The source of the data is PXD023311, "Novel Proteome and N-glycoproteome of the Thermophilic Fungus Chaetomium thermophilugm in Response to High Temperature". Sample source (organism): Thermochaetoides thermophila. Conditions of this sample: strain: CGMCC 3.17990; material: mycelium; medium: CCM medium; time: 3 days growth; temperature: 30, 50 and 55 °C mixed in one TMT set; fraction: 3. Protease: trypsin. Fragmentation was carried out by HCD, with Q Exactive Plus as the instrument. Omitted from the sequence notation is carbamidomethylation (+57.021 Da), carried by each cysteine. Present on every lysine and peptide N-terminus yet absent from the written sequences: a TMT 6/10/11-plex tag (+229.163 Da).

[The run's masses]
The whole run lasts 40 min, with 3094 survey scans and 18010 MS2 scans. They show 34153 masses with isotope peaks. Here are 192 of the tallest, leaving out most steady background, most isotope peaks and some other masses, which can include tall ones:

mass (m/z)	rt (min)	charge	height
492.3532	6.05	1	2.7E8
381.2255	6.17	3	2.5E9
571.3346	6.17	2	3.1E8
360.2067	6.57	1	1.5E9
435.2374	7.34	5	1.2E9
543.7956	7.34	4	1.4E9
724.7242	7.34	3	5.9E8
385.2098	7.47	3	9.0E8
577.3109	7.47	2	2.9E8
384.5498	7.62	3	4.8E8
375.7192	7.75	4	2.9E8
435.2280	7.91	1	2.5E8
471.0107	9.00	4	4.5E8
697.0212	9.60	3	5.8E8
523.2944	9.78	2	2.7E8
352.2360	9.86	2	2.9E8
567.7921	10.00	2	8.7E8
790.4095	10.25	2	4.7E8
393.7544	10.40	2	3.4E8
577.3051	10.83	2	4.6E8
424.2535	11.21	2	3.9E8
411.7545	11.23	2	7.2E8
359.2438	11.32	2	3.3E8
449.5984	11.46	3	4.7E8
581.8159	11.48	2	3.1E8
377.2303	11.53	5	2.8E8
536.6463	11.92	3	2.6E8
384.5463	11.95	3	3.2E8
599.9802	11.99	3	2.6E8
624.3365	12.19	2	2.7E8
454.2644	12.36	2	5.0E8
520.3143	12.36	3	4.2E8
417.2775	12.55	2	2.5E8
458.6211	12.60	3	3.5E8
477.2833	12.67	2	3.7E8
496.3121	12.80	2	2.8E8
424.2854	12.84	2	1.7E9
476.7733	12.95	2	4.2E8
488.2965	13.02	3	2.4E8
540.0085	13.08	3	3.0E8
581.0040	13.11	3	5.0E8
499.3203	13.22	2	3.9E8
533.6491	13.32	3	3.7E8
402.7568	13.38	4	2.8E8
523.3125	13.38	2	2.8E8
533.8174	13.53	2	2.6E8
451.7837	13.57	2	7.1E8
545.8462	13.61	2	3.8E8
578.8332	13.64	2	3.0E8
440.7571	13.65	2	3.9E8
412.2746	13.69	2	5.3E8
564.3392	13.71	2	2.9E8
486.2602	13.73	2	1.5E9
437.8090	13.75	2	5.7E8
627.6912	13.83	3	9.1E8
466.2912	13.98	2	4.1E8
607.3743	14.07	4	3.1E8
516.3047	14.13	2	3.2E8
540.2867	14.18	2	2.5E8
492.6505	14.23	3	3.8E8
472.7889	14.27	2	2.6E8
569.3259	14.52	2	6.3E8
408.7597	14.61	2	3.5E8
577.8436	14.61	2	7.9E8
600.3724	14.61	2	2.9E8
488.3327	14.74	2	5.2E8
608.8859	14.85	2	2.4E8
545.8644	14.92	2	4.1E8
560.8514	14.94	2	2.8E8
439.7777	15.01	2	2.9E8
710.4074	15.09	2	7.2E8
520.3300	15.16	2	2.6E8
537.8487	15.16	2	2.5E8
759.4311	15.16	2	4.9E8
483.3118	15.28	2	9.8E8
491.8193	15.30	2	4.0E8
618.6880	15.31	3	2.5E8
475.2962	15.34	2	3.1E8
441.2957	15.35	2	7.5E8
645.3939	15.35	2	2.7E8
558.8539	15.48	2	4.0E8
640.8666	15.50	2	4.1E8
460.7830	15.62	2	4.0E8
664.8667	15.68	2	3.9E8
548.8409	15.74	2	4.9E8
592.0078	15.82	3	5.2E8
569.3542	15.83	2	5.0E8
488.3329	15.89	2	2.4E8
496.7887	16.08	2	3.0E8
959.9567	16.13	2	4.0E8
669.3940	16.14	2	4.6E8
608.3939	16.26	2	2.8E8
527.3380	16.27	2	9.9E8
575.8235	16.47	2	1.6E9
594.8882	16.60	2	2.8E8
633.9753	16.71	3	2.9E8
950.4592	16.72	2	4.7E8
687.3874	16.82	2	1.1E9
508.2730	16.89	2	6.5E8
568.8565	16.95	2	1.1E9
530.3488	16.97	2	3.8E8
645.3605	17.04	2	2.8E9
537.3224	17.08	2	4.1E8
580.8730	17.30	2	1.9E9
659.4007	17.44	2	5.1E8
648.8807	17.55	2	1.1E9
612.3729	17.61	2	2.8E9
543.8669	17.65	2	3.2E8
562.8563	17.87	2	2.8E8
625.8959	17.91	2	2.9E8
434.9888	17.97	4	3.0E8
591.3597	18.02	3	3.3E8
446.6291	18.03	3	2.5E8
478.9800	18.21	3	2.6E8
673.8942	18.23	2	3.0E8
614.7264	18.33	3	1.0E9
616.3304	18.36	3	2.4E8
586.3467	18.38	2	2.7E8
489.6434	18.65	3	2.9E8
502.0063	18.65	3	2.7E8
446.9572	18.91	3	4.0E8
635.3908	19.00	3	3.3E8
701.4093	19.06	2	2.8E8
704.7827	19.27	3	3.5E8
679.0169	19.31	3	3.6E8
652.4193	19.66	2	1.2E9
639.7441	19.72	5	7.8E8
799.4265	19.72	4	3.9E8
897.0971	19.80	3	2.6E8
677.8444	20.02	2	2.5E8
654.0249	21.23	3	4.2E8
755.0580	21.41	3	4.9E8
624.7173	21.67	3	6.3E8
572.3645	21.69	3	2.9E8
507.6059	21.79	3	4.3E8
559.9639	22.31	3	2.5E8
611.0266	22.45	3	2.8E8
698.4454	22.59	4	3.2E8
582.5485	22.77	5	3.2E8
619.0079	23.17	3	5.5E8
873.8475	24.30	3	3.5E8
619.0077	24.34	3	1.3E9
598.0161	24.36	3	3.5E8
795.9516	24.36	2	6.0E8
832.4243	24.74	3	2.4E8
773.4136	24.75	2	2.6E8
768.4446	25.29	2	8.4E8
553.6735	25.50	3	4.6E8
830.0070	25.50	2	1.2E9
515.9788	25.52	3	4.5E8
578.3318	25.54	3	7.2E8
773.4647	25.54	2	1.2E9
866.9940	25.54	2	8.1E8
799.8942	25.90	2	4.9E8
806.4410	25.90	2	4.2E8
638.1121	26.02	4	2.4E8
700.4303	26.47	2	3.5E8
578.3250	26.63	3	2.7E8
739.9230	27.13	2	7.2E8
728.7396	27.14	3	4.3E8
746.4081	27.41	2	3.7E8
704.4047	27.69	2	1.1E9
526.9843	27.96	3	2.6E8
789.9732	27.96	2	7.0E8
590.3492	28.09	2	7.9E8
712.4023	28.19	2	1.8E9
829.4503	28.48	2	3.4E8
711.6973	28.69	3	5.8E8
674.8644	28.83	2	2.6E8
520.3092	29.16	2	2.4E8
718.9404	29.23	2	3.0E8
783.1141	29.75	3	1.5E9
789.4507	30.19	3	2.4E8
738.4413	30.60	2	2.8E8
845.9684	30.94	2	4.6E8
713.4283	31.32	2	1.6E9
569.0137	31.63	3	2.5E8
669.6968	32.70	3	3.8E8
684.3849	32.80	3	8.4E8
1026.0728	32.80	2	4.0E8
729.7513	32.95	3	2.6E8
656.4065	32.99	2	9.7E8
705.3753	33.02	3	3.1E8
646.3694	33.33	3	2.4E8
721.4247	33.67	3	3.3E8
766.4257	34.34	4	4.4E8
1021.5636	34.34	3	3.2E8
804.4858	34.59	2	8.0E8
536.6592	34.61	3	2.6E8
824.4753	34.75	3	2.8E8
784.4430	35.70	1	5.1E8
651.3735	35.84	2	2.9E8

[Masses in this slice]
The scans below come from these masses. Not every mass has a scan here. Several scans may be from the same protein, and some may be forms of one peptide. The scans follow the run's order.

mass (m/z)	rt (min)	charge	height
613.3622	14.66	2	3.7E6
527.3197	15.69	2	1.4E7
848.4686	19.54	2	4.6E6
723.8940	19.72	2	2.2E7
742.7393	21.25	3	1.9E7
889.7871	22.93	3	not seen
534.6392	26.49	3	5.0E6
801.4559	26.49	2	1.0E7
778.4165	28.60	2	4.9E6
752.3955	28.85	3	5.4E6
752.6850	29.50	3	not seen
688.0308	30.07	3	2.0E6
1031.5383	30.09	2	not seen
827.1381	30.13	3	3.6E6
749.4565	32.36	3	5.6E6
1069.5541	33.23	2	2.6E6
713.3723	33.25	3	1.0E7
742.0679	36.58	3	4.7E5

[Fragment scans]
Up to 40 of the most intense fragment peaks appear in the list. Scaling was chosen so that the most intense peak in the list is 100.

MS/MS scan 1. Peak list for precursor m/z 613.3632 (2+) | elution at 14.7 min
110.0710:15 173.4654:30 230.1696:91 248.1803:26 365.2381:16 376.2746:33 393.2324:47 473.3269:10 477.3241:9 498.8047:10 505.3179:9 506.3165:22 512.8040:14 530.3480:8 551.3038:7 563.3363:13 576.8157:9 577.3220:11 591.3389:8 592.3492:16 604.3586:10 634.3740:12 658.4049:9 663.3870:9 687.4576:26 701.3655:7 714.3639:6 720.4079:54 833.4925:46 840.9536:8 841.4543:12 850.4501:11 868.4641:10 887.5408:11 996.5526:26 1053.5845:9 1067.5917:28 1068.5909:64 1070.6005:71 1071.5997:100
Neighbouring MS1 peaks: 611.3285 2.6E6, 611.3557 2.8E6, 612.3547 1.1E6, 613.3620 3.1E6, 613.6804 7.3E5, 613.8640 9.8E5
Fragment ions: tag ion = 230.1696; a1 = 365.2381; y1 = 376.2746; b1 = 393.2324; y2 = 505.3179; b2 = 506.3165; b3 = 563.3363; y3 = 592.3492; parent-H2O²⁺ = 604.3586; b4 = 634.3740; y4 = 663.3870; y5 = 720.4079; y6 = 833.4925; b6 = 850.4501
Peptide candidates:
- YIGASEK	0.99
From: Peroxisomal ATPase PEX1 (CTHT_0057230, G0SCH3, Chaetomium thermophilum)

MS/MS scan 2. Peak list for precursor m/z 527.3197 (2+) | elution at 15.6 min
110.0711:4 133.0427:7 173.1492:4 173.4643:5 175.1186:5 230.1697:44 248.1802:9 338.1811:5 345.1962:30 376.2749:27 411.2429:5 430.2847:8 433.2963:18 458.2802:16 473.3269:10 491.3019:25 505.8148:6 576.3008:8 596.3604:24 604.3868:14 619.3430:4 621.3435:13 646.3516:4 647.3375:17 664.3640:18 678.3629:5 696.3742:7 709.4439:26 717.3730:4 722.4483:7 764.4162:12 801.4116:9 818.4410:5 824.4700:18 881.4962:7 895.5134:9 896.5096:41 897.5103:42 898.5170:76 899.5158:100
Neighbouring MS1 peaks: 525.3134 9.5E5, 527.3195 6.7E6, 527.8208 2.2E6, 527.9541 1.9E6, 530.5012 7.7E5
Fragment ions: y1 = 175.1186; tag ion = 230.1697; b1 = 345.1962; a2 = 430.2847; b2 = 458.2802
Peptide candidates:
- DIPPGGIR	0.30
From: alpha-1,2-Mannosidase (CTHT_0016550, G0S2A6, Chaetomium thermophilum), if the peptide is right

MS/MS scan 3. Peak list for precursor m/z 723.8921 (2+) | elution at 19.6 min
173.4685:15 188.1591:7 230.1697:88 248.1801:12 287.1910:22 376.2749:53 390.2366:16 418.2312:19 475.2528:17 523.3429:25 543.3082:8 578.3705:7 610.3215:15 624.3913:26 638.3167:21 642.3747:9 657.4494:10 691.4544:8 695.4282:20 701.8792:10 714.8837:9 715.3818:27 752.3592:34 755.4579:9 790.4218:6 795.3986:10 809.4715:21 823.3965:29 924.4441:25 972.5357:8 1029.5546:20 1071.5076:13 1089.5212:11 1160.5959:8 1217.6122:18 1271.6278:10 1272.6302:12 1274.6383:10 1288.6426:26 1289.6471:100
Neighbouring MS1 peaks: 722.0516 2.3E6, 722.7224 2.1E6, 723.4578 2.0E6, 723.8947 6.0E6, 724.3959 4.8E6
Fragment ions: tag ion = 230.1697; b1 = 287.1910; y1 = 376.2749; a2 = 390.2366; b2 = 418.2312; b3 = 475.2528; y2 = 523.3429; a4 = 610.3215; y3 = 624.3913; b4 = 638.3167; y4 = 695.4282; parent-H2O²⁺ = 714.8837; parent-NH3²⁺ = 715.3818; b5 = 752.3592; a6 = 795.3986; y5 = 809.4715; b6 = 823.3965; b7 = 924.4441; y6 = 972.5357; y7 = 1029.5546; b8 = 1071.5076; y8 = 1160.5959
Peptide candidates:
- GMGYNATFK	0.99
From: Acyl-protein thioesterase 1 (CTHT_0012390, G0S154, Chaetomium thermophilum)
Likely also present: AGANVILTTK, charge 2, m/z 723.46; its peaks: b4 = 543.3082; y3 = 578.3705; b5 = 642.3747; y4 = 691.4544; b6 = 755.4579

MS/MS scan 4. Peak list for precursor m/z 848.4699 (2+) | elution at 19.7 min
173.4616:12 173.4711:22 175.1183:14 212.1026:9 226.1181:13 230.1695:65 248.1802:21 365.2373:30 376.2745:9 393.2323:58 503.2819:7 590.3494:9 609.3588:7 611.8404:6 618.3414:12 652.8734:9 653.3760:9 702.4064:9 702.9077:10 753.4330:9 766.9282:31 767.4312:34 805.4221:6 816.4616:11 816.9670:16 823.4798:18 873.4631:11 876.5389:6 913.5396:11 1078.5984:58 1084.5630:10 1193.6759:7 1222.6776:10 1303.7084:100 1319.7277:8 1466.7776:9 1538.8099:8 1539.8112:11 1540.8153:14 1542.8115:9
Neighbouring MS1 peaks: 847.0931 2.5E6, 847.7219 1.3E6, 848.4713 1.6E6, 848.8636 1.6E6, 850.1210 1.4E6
Fragment ions: y1 = 175.1183; int(PN) = 212.1026; int(PQ) = 226.1181; tag ion = 230.1695; a1 = 365.2373; b1 = 393.2323; a3 = 590.3494; b3 = 618.3414; y8 = 823.4798; b6 = 873.4631; y11 = 1078.5984; b8 = 1084.5630; y13 = 1303.7084
Peptide candidates:
- YPQPSAPNPGALVR	0.90
From: Putative chromatin structure-remodeling complex protein (CTHT_0044130, G0S909, Chaetomium thermophilum)

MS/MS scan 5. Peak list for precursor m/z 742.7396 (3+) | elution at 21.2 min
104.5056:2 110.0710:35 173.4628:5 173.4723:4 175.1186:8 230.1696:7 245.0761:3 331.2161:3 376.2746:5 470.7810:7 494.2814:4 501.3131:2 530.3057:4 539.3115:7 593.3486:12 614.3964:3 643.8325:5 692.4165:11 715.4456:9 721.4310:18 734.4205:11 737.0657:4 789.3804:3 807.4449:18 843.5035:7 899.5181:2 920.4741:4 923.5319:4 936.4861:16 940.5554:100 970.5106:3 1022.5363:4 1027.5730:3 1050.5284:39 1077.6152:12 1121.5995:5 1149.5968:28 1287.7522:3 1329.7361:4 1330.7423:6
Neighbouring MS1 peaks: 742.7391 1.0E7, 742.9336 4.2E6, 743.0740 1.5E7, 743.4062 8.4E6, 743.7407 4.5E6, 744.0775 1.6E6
Fragment ions: imm H = 110.0710; y1 = 175.1186; tag ion = 230.1696; int(DE) = 245.0761; b1 = 331.2161; y8²⁺ = 470.7810; b2 = 494.2814; y4 = 501.3131; y9-H2O²⁺ = 530.3057; y9²⁺ = 539.3115; b3 = 593.3486; y5 = 614.3964; b9²⁺ = 643.8325; b4 = 692.4165; y6 = 715.4456; parent-NH3³⁺ = 737.0657; b5 = 807.4449; y7 = 843.5035; b14²⁺ = 920.4741; y8-NH3 = 923.5319; b6 = 936.4861; y8 = 940.5554; a7 = 1022.5363; b7 = 1050.5284; y9 = 1077.6152; a8 = 1121.5995; b8 = 1149.5968
Peptide candidates:
- TYVVDENVHPQTINVLR	0.99
From: Glycine cleavage system P protein (CTHT_0010930, G0S0R1, Chaetomium thermophilum)

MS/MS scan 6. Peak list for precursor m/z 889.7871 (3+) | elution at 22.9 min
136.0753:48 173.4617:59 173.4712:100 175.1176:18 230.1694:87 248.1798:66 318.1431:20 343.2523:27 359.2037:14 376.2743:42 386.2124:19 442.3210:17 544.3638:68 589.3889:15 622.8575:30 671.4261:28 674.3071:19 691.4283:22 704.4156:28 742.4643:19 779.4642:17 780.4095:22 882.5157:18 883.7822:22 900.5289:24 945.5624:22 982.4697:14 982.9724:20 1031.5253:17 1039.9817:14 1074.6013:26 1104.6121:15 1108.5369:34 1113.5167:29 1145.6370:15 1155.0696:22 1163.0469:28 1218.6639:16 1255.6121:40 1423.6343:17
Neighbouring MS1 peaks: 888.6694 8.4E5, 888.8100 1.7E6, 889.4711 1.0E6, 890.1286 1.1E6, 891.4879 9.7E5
Fragment ions: y1 = 175.1176; tag ion = 230.1694; b1 = 343.2523; y3 = 359.2037; b2 = 442.3210; b3 = 589.3889; y10²⁺ = 622.8575; b4 = 704.4156; y13²⁺ = 780.4095; parent-H2O³⁺ = 883.7822; y7 = 945.5624; y17²⁺ = 982.4697; y17²⁺+i = 982.9724; y18²⁺ = 1039.9817; y8 = 1074.6013; b8 = 1108.5369; y19²⁺ = 1113.5167; y9 = 1145.6370; b18²⁺ = 1155.0696; y20²⁺ = 1163.0469; b11 = 1423.6343
Peptide candidates:
- IVFDSSDDAEDVAEASAKPSR	0.99
From: Condensin complex subunit 2 (CTHT_0053810, G0SBJ6, Chaetomium thermophilum)

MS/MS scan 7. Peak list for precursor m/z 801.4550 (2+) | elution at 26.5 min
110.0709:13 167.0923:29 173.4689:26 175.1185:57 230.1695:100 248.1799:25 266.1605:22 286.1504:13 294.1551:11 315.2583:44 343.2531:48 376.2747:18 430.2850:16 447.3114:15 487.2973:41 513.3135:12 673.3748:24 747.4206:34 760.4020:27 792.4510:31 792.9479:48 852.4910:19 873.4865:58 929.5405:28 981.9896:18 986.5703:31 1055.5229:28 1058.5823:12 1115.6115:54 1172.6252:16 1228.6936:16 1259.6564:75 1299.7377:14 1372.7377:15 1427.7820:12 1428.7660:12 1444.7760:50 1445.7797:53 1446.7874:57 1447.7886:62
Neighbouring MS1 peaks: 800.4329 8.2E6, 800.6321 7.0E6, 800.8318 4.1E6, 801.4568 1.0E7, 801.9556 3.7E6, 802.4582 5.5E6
Fragment ions: y1 = 175.1185; tag ion = 230.1695; y2-NH3 = 286.1504; a1 = 315.2583; b1 = 343.2531; b2 = 430.2850; y4 = 487.2973; b4 = 673.3748; b5 = 760.4020; parent-H2O²⁺ = 792.4510; parent-NH3²⁺ = 792.9479; b6 = 873.4865; y8 = 929.5405; b7 = 986.5703; y9 = 1058.5823; b8 = 1115.6115; y10 = 1172.6252; b9 = 1228.6936; y11 = 1259.6564; b10 = 1299.7377; b11 = 1427.7820
Peptide candidates:
- ISNESLIELAQR	0.99
From: Uncharacterized protein (CTHT_0068880, G0SH65, Chaetomium thermophilum)

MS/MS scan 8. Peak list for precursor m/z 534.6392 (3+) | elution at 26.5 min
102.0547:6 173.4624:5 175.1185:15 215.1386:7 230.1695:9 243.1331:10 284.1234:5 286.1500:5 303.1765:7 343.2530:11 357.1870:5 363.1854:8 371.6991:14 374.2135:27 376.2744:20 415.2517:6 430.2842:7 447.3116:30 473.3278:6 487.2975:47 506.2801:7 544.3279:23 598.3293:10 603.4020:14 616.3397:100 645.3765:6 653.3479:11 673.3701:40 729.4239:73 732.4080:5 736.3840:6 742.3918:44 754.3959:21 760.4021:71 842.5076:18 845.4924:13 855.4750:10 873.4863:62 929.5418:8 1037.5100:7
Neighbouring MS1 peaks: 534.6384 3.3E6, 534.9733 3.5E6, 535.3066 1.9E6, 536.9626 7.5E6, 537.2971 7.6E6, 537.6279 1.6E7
The same neutral mass as scan 7, at another charge and at about the same time. Recurring here: scan 7's b1, b2, b4, b5, b6, y1, y4 and y8.
Fragment ions: imm E = 102.0547; y1 = 175.1185; int(IE-CO) = 215.1386; tag ion = 230.1695; int(IE) = 243.1331; y2-NH3 = 286.1500; y2 = 303.1765; b1 = 343.2530; y3-NH3 = 357.1870; y3 = 374.2135; b2 = 430.2842; y4 = 487.2975; b3 = 544.3279; y5-H2O = 598.3293; y5 = 616.3397; a4 = 645.3765; b4 = 673.3701; y6 = 729.4239; a5 = 732.4080; b5-H2O = 742.3918; b5 = 760.4021; y7 = 842.5076; a6 = 845.4924; b6-H2O = 855.4750; b6 = 873.4863; y8 = 929.5418
Peptide candidates:
- ISNESLIELAQR	0.99
From: Uncharacterized protein (CTHT_0068880, G0SH65, Chaetomium thermophilum)

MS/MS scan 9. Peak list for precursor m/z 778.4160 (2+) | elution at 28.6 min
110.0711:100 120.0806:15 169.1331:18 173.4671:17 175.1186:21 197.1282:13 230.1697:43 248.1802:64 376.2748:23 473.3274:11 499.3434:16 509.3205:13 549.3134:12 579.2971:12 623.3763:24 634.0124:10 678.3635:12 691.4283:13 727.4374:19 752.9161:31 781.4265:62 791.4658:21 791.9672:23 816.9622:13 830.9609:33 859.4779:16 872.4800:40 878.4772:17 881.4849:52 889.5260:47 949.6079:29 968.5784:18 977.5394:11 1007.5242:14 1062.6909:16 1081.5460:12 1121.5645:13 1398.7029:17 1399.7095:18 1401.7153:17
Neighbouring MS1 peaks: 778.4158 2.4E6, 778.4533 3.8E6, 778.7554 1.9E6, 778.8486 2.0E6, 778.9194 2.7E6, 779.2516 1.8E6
Fragment ions: imm F = 120.0806; y1 = 175.1186; tag ion = 230.1697; y4 = 549.3134; b3 = 579.2971; b4 = 678.3635; b6 = 878.4772; y8 = 977.5394; b7 = 1007.5242; b8 = 1121.5645
Peptide candidates:
- GYEVTVENFIR	0.90
From: Gpi-anchor transamidase-like protein (CTHT_0035330, G0S6R5, Chaetomium thermophilum)

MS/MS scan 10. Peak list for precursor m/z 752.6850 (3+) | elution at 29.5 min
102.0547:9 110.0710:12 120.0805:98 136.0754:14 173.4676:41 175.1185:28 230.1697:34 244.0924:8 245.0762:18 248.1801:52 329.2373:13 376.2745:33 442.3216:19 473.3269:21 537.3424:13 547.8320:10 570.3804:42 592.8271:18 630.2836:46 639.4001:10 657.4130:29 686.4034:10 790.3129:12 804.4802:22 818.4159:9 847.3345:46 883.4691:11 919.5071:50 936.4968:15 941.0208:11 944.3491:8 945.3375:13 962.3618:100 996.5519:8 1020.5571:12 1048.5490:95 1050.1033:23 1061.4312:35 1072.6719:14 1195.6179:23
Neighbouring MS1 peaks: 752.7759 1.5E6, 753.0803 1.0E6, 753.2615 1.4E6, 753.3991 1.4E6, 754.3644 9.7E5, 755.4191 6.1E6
Fragment ions: imm E = 102.0547; imm F = 120.0805; y1 = 175.1185; tag ion = 230.1697; int(EN) = 244.0924; int(DE) = 245.0762; b1 = 329.2373; b2 = 442.3216; b3 = 570.3804; y5 = 630.2836; b4-H2O = 639.4001; b4 = 657.4130; y6 = 790.3129; b5 = 804.4802; y7 = 847.3345; b6 = 919.5071; y8-H2O = 944.3491; y8-NH3 = 945.3375; y8 = 962.3618; a7 = 1020.5571; b7 = 1048.5490; y9 = 1061.4312; b8 = 1195.6179
Peptide candidates:
- VIQSFDEFVN(deam)GCPENDR	0.99
From: Glycine cleavage system P protein (CTHT_0010930, G0S0R1, Chaetomium thermophilum)

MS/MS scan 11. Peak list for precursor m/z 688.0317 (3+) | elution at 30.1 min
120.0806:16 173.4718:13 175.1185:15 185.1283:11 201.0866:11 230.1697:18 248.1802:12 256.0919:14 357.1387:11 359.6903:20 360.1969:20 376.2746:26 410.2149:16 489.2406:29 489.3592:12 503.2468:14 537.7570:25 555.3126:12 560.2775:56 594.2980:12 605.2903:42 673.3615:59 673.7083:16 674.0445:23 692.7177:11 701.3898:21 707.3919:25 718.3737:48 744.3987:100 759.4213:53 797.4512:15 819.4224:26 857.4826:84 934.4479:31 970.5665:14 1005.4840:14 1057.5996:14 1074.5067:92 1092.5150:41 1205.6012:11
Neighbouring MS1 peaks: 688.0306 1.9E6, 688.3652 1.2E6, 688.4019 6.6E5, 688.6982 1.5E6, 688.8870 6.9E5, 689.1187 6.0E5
Fragment ions: y1 = 175.1185; int(IA) = 185.1283; int(AE) = 201.0866; tag ion = 230.1697; y3 = 360.1969; y4 = 489.2406; y5 = 560.2775; b3 = 605.2903; y6 = 673.3615; b4 = 718.3737; y7 = 744.3987; b5 = 819.4224; y8 = 857.4826; b6 = 934.4479; y9 = 970.5665; b7 = 1005.4840; y10 = 1057.5996; b8-H2O = 1074.5067; b8 = 1092.5150; b9 = 1205.6012
Peptide candidates:
- CTNITDASIIALAEANR	0.99
From: Uncharacterized protein (CTHT_0068880, G0SH65, Chaetomium thermophilum)

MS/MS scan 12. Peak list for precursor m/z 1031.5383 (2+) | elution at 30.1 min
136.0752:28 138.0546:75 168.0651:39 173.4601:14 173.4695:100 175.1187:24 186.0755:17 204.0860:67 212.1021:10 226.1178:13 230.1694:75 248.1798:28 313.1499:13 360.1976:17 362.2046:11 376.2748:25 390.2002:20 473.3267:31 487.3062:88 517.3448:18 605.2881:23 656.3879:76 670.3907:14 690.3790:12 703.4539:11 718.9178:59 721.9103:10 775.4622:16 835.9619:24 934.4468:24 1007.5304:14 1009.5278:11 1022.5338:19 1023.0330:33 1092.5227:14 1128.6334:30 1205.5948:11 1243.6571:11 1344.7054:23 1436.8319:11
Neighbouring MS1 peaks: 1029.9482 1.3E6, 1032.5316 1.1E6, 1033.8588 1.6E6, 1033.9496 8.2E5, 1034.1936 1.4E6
Same neutral mass as scan 11, in a different charge state and at about the same time. Shared peaks include that scan's b3, b6, b8, b9, y1 and y3.
Fragment ions: y1 = 175.1187; tag ion = 230.1694; y3 = 360.1976; a1 = 362.2046; b1 = 390.2002; b3 = 605.2881; b6 = 934.4468; parent-H2O²⁺ = 1022.5338; parent-NH3²⁺ = 1023.0330; b8 = 1092.5227; y11 = 1128.6334; b9 = 1205.5948; y12 = 1243.6571; y13 = 1344.7054
Peptide candidates:
- CTNITDASIIALAEANR	0.99
From: Uncharacterized protein (CTHT_0068880, G0SH65, Chaetomium thermophilum)

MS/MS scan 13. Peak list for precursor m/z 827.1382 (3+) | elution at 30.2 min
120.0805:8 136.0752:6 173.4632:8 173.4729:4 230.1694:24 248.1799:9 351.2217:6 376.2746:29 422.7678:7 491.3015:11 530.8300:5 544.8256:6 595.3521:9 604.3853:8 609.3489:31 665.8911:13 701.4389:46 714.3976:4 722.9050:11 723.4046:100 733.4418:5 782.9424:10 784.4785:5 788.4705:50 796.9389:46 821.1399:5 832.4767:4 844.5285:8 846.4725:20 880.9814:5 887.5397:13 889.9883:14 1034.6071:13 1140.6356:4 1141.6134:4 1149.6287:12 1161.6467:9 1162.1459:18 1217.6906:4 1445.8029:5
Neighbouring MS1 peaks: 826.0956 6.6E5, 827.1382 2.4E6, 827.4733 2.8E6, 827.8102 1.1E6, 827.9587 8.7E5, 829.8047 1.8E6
Fragment ions: imm F = 120.0805; tag ion = 230.1694; y4²⁺ = 351.2217; y1 = 376.2746; b3²⁺ = 422.7678; y2 = 491.3015; b5²⁺ = 544.8256; y3 = 604.3853; b6²⁺ = 609.3489; b7²⁺ = 665.8911; y4 = 701.4389; b8-H2O²⁺ = 714.3976; b8²⁺ = 723.4046; y5 = 788.4705; b9²⁺ = 796.9389; parent-H2O³⁺ = 821.1399; b3 = 844.5285; b10²⁺ = 846.4725; b11-H2O²⁺ = 880.9814; y6 = 887.5397; b11²⁺ = 889.9883; y7 = 1034.6071; y8 = 1149.6287; b6 = 1217.6906; b8 = 1445.8029
Peptide candidates:
- EKQPFEIDFVSPLDK	0.98
From: Condensin complex subunit 2 (CTHT_0053810, G0SBJ6, Chaetomium thermophilum)

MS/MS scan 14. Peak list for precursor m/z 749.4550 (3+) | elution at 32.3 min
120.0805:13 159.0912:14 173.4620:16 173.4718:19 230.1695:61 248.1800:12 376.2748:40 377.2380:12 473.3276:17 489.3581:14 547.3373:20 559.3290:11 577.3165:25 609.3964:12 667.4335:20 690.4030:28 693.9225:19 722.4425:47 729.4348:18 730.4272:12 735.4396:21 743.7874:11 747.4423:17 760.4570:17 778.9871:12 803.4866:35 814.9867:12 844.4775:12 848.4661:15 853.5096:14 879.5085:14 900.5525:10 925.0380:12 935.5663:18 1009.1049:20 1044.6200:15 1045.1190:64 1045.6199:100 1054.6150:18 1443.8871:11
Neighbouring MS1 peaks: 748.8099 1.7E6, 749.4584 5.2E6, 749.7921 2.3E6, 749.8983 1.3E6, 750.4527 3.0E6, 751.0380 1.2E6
Fragment ions: none made
Peptide candidates: unidentified

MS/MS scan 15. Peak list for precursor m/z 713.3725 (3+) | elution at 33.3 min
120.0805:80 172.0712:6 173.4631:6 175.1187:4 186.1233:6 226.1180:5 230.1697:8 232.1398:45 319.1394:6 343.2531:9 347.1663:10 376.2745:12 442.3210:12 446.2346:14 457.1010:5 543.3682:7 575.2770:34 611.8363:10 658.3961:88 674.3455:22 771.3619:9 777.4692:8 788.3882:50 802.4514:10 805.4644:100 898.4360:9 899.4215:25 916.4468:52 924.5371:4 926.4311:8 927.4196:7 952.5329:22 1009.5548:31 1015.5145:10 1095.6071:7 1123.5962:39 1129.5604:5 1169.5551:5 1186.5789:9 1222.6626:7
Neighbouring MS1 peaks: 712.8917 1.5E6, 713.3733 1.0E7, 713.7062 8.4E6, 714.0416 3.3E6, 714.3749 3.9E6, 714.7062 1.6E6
Fragment ions: imm F = 120.0805; int(GN) = 172.0712; y1 = 175.1187; tag ion = 230.1697; y2 = 232.1398; int(FGN) = 319.1394; b1 = 343.2531; y3 = 347.1663; b2 = 442.3210; y4 = 446.2346; b3 = 543.3682; y5 = 575.2770; b4 = 658.3961; y6 = 674.3455; y7-NH3 = 771.3619; a5 = 777.4692; y7 = 788.3882; b5 = 805.4644; y16²⁺ = 898.4360; y8-NH3 = 899.4215; y8 = 916.4468; a6 = 924.5371; b6 = 952.5329; b7 = 1009.5548; y9 = 1015.5145; a8 = 1095.6071; b8 = 1123.5962; y10 = 1129.5604; y11-NH3 = 1169.5551; y11 = 1186.5789; b9 = 1222.6626
Peptide candidates:
- LVTDFFGNVQNVEVDGR	0.99
From: Gpi-anchor transamidase-like protein (CTHT_0035330, G0S6R5, Chaetomium thermophilum)

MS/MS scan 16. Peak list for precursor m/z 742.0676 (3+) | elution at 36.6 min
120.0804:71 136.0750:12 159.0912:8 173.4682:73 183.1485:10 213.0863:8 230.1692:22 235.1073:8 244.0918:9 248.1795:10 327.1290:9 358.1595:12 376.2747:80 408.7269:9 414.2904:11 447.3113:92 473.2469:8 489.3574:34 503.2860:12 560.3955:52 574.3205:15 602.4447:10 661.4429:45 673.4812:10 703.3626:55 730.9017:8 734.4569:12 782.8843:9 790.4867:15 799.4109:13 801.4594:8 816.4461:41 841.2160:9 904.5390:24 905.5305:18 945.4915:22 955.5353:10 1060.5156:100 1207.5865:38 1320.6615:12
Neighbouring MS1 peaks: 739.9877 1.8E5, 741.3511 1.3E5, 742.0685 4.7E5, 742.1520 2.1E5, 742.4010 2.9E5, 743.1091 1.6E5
Fragment ions: imm F = 120.0804; tag ion = 230.1692; int(NE) = 244.0918; int(LED) = 358.1595; y1 = 376.2747; y2 = 447.3113; b2 = 503.2860; y3 = 560.3955; b3 = 574.3205; y4 = 661.4429; b4 = 703.3626; y5 = 790.4867; b5 = 816.4461; b6 = 945.4915; b7 = 1060.5156; b8 = 1207.5865; b9 = 1320.6615
Peptide candidates:
- CIAELEDFLNETLAK	0.99
From: Eukaryotic translation initiation factor 3 subunit C (NIP1, G0SFL2, Chaetomium thermophilum)

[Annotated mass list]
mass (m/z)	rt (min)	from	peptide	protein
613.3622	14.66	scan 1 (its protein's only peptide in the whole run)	YIGASEK	Peroxisomal ATPase PEX1 (G0SCH3) (rests on one peptide)
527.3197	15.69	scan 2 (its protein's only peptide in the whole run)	DIPPGGIR (only a guess)	alpha-1,2-Mannosidase (G0S2A6), if the peptide is right (rests on one peptide)
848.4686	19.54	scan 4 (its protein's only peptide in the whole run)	YPQPSAPNPGALVR	Putative chromatin structure-remodeling complex protein (G0S909) (rests on one peptide)
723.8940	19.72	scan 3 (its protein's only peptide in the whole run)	GMGYNATFK	Acyl-protein thioesterase 1 (G0S154) (rests on one peptide)
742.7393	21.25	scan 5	TYVVDENVHPQTINVLR	Glycine cleavage system P protein (G0S0R1)
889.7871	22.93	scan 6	IVFDSSDDAEDVAEASAKPSR	Condensin complex subunit 2 (G0SBJ6)
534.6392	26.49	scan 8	ISNESLIELAQR	Uncharacterized protein (G0SH65)
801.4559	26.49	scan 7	ISNESLIELAQR	Uncharacterized protein (G0SH65)
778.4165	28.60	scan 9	GYEVTVENFIR	Gpi-anchor transamidase-like protein (G0S6R5)
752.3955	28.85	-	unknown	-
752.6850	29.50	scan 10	VIQSFDEFVN(deam)GCPENDR	Glycine cleavage system P protein (G0S0R1)
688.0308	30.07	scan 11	CTNITDASIIALAEANR	Uncharacterized protein (G0SH65)
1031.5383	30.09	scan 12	CTNITDASIIALAEANR	Uncharacterized protein (G0SH65)
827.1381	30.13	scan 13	EKQPFEIDFVSPLDK	Condensin complex subunit 2 (G0SBJ6)
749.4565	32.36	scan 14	unknown	-
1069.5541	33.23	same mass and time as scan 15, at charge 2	LVTDFFGNVQNVEVDGR	Gpi-anchor transamidase-like protein (G0S6R5)
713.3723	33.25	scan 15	LVTDFFGNVQNVEVDGR	Gpi-anchor transamidase-like protein (G0S6R5)
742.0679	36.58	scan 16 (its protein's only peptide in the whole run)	CIAELEDFLNETLAK	NIP1 (rests on one peptide)

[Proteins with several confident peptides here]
- Scans 5 and 10: 2 peptides of Glycine cleavage system P protein (CTHT_0010930, G0S0R1, Chaetomium thermophilum). These scans cover residues 258-274 and 533-549 of its 1079 residues.
- Scans 6 and 13: 2 peptides of Condensin complex subunit 2 (CTHT_0053810, G0SBJ6, Chaetomium thermophilum). These scans cover residues 295-315 and 558-572 of its 898 residues.
- Scans 7, 8, 11 and 12: 2 peptides of Uncharacterized protein (CTHT_0068880, G0SH65, Chaetomium thermophilum). These scans cover residues 250-261 and 456-472 of its 784 residues.
- Scans 9 and 15: 2 peptides of Gpi-anchor transamidase-like protein (CTHT_0035330, G0S6R5, Chaetomium thermophilum). These scans cover residues 190-200 and 371-387 of its 1259 residues.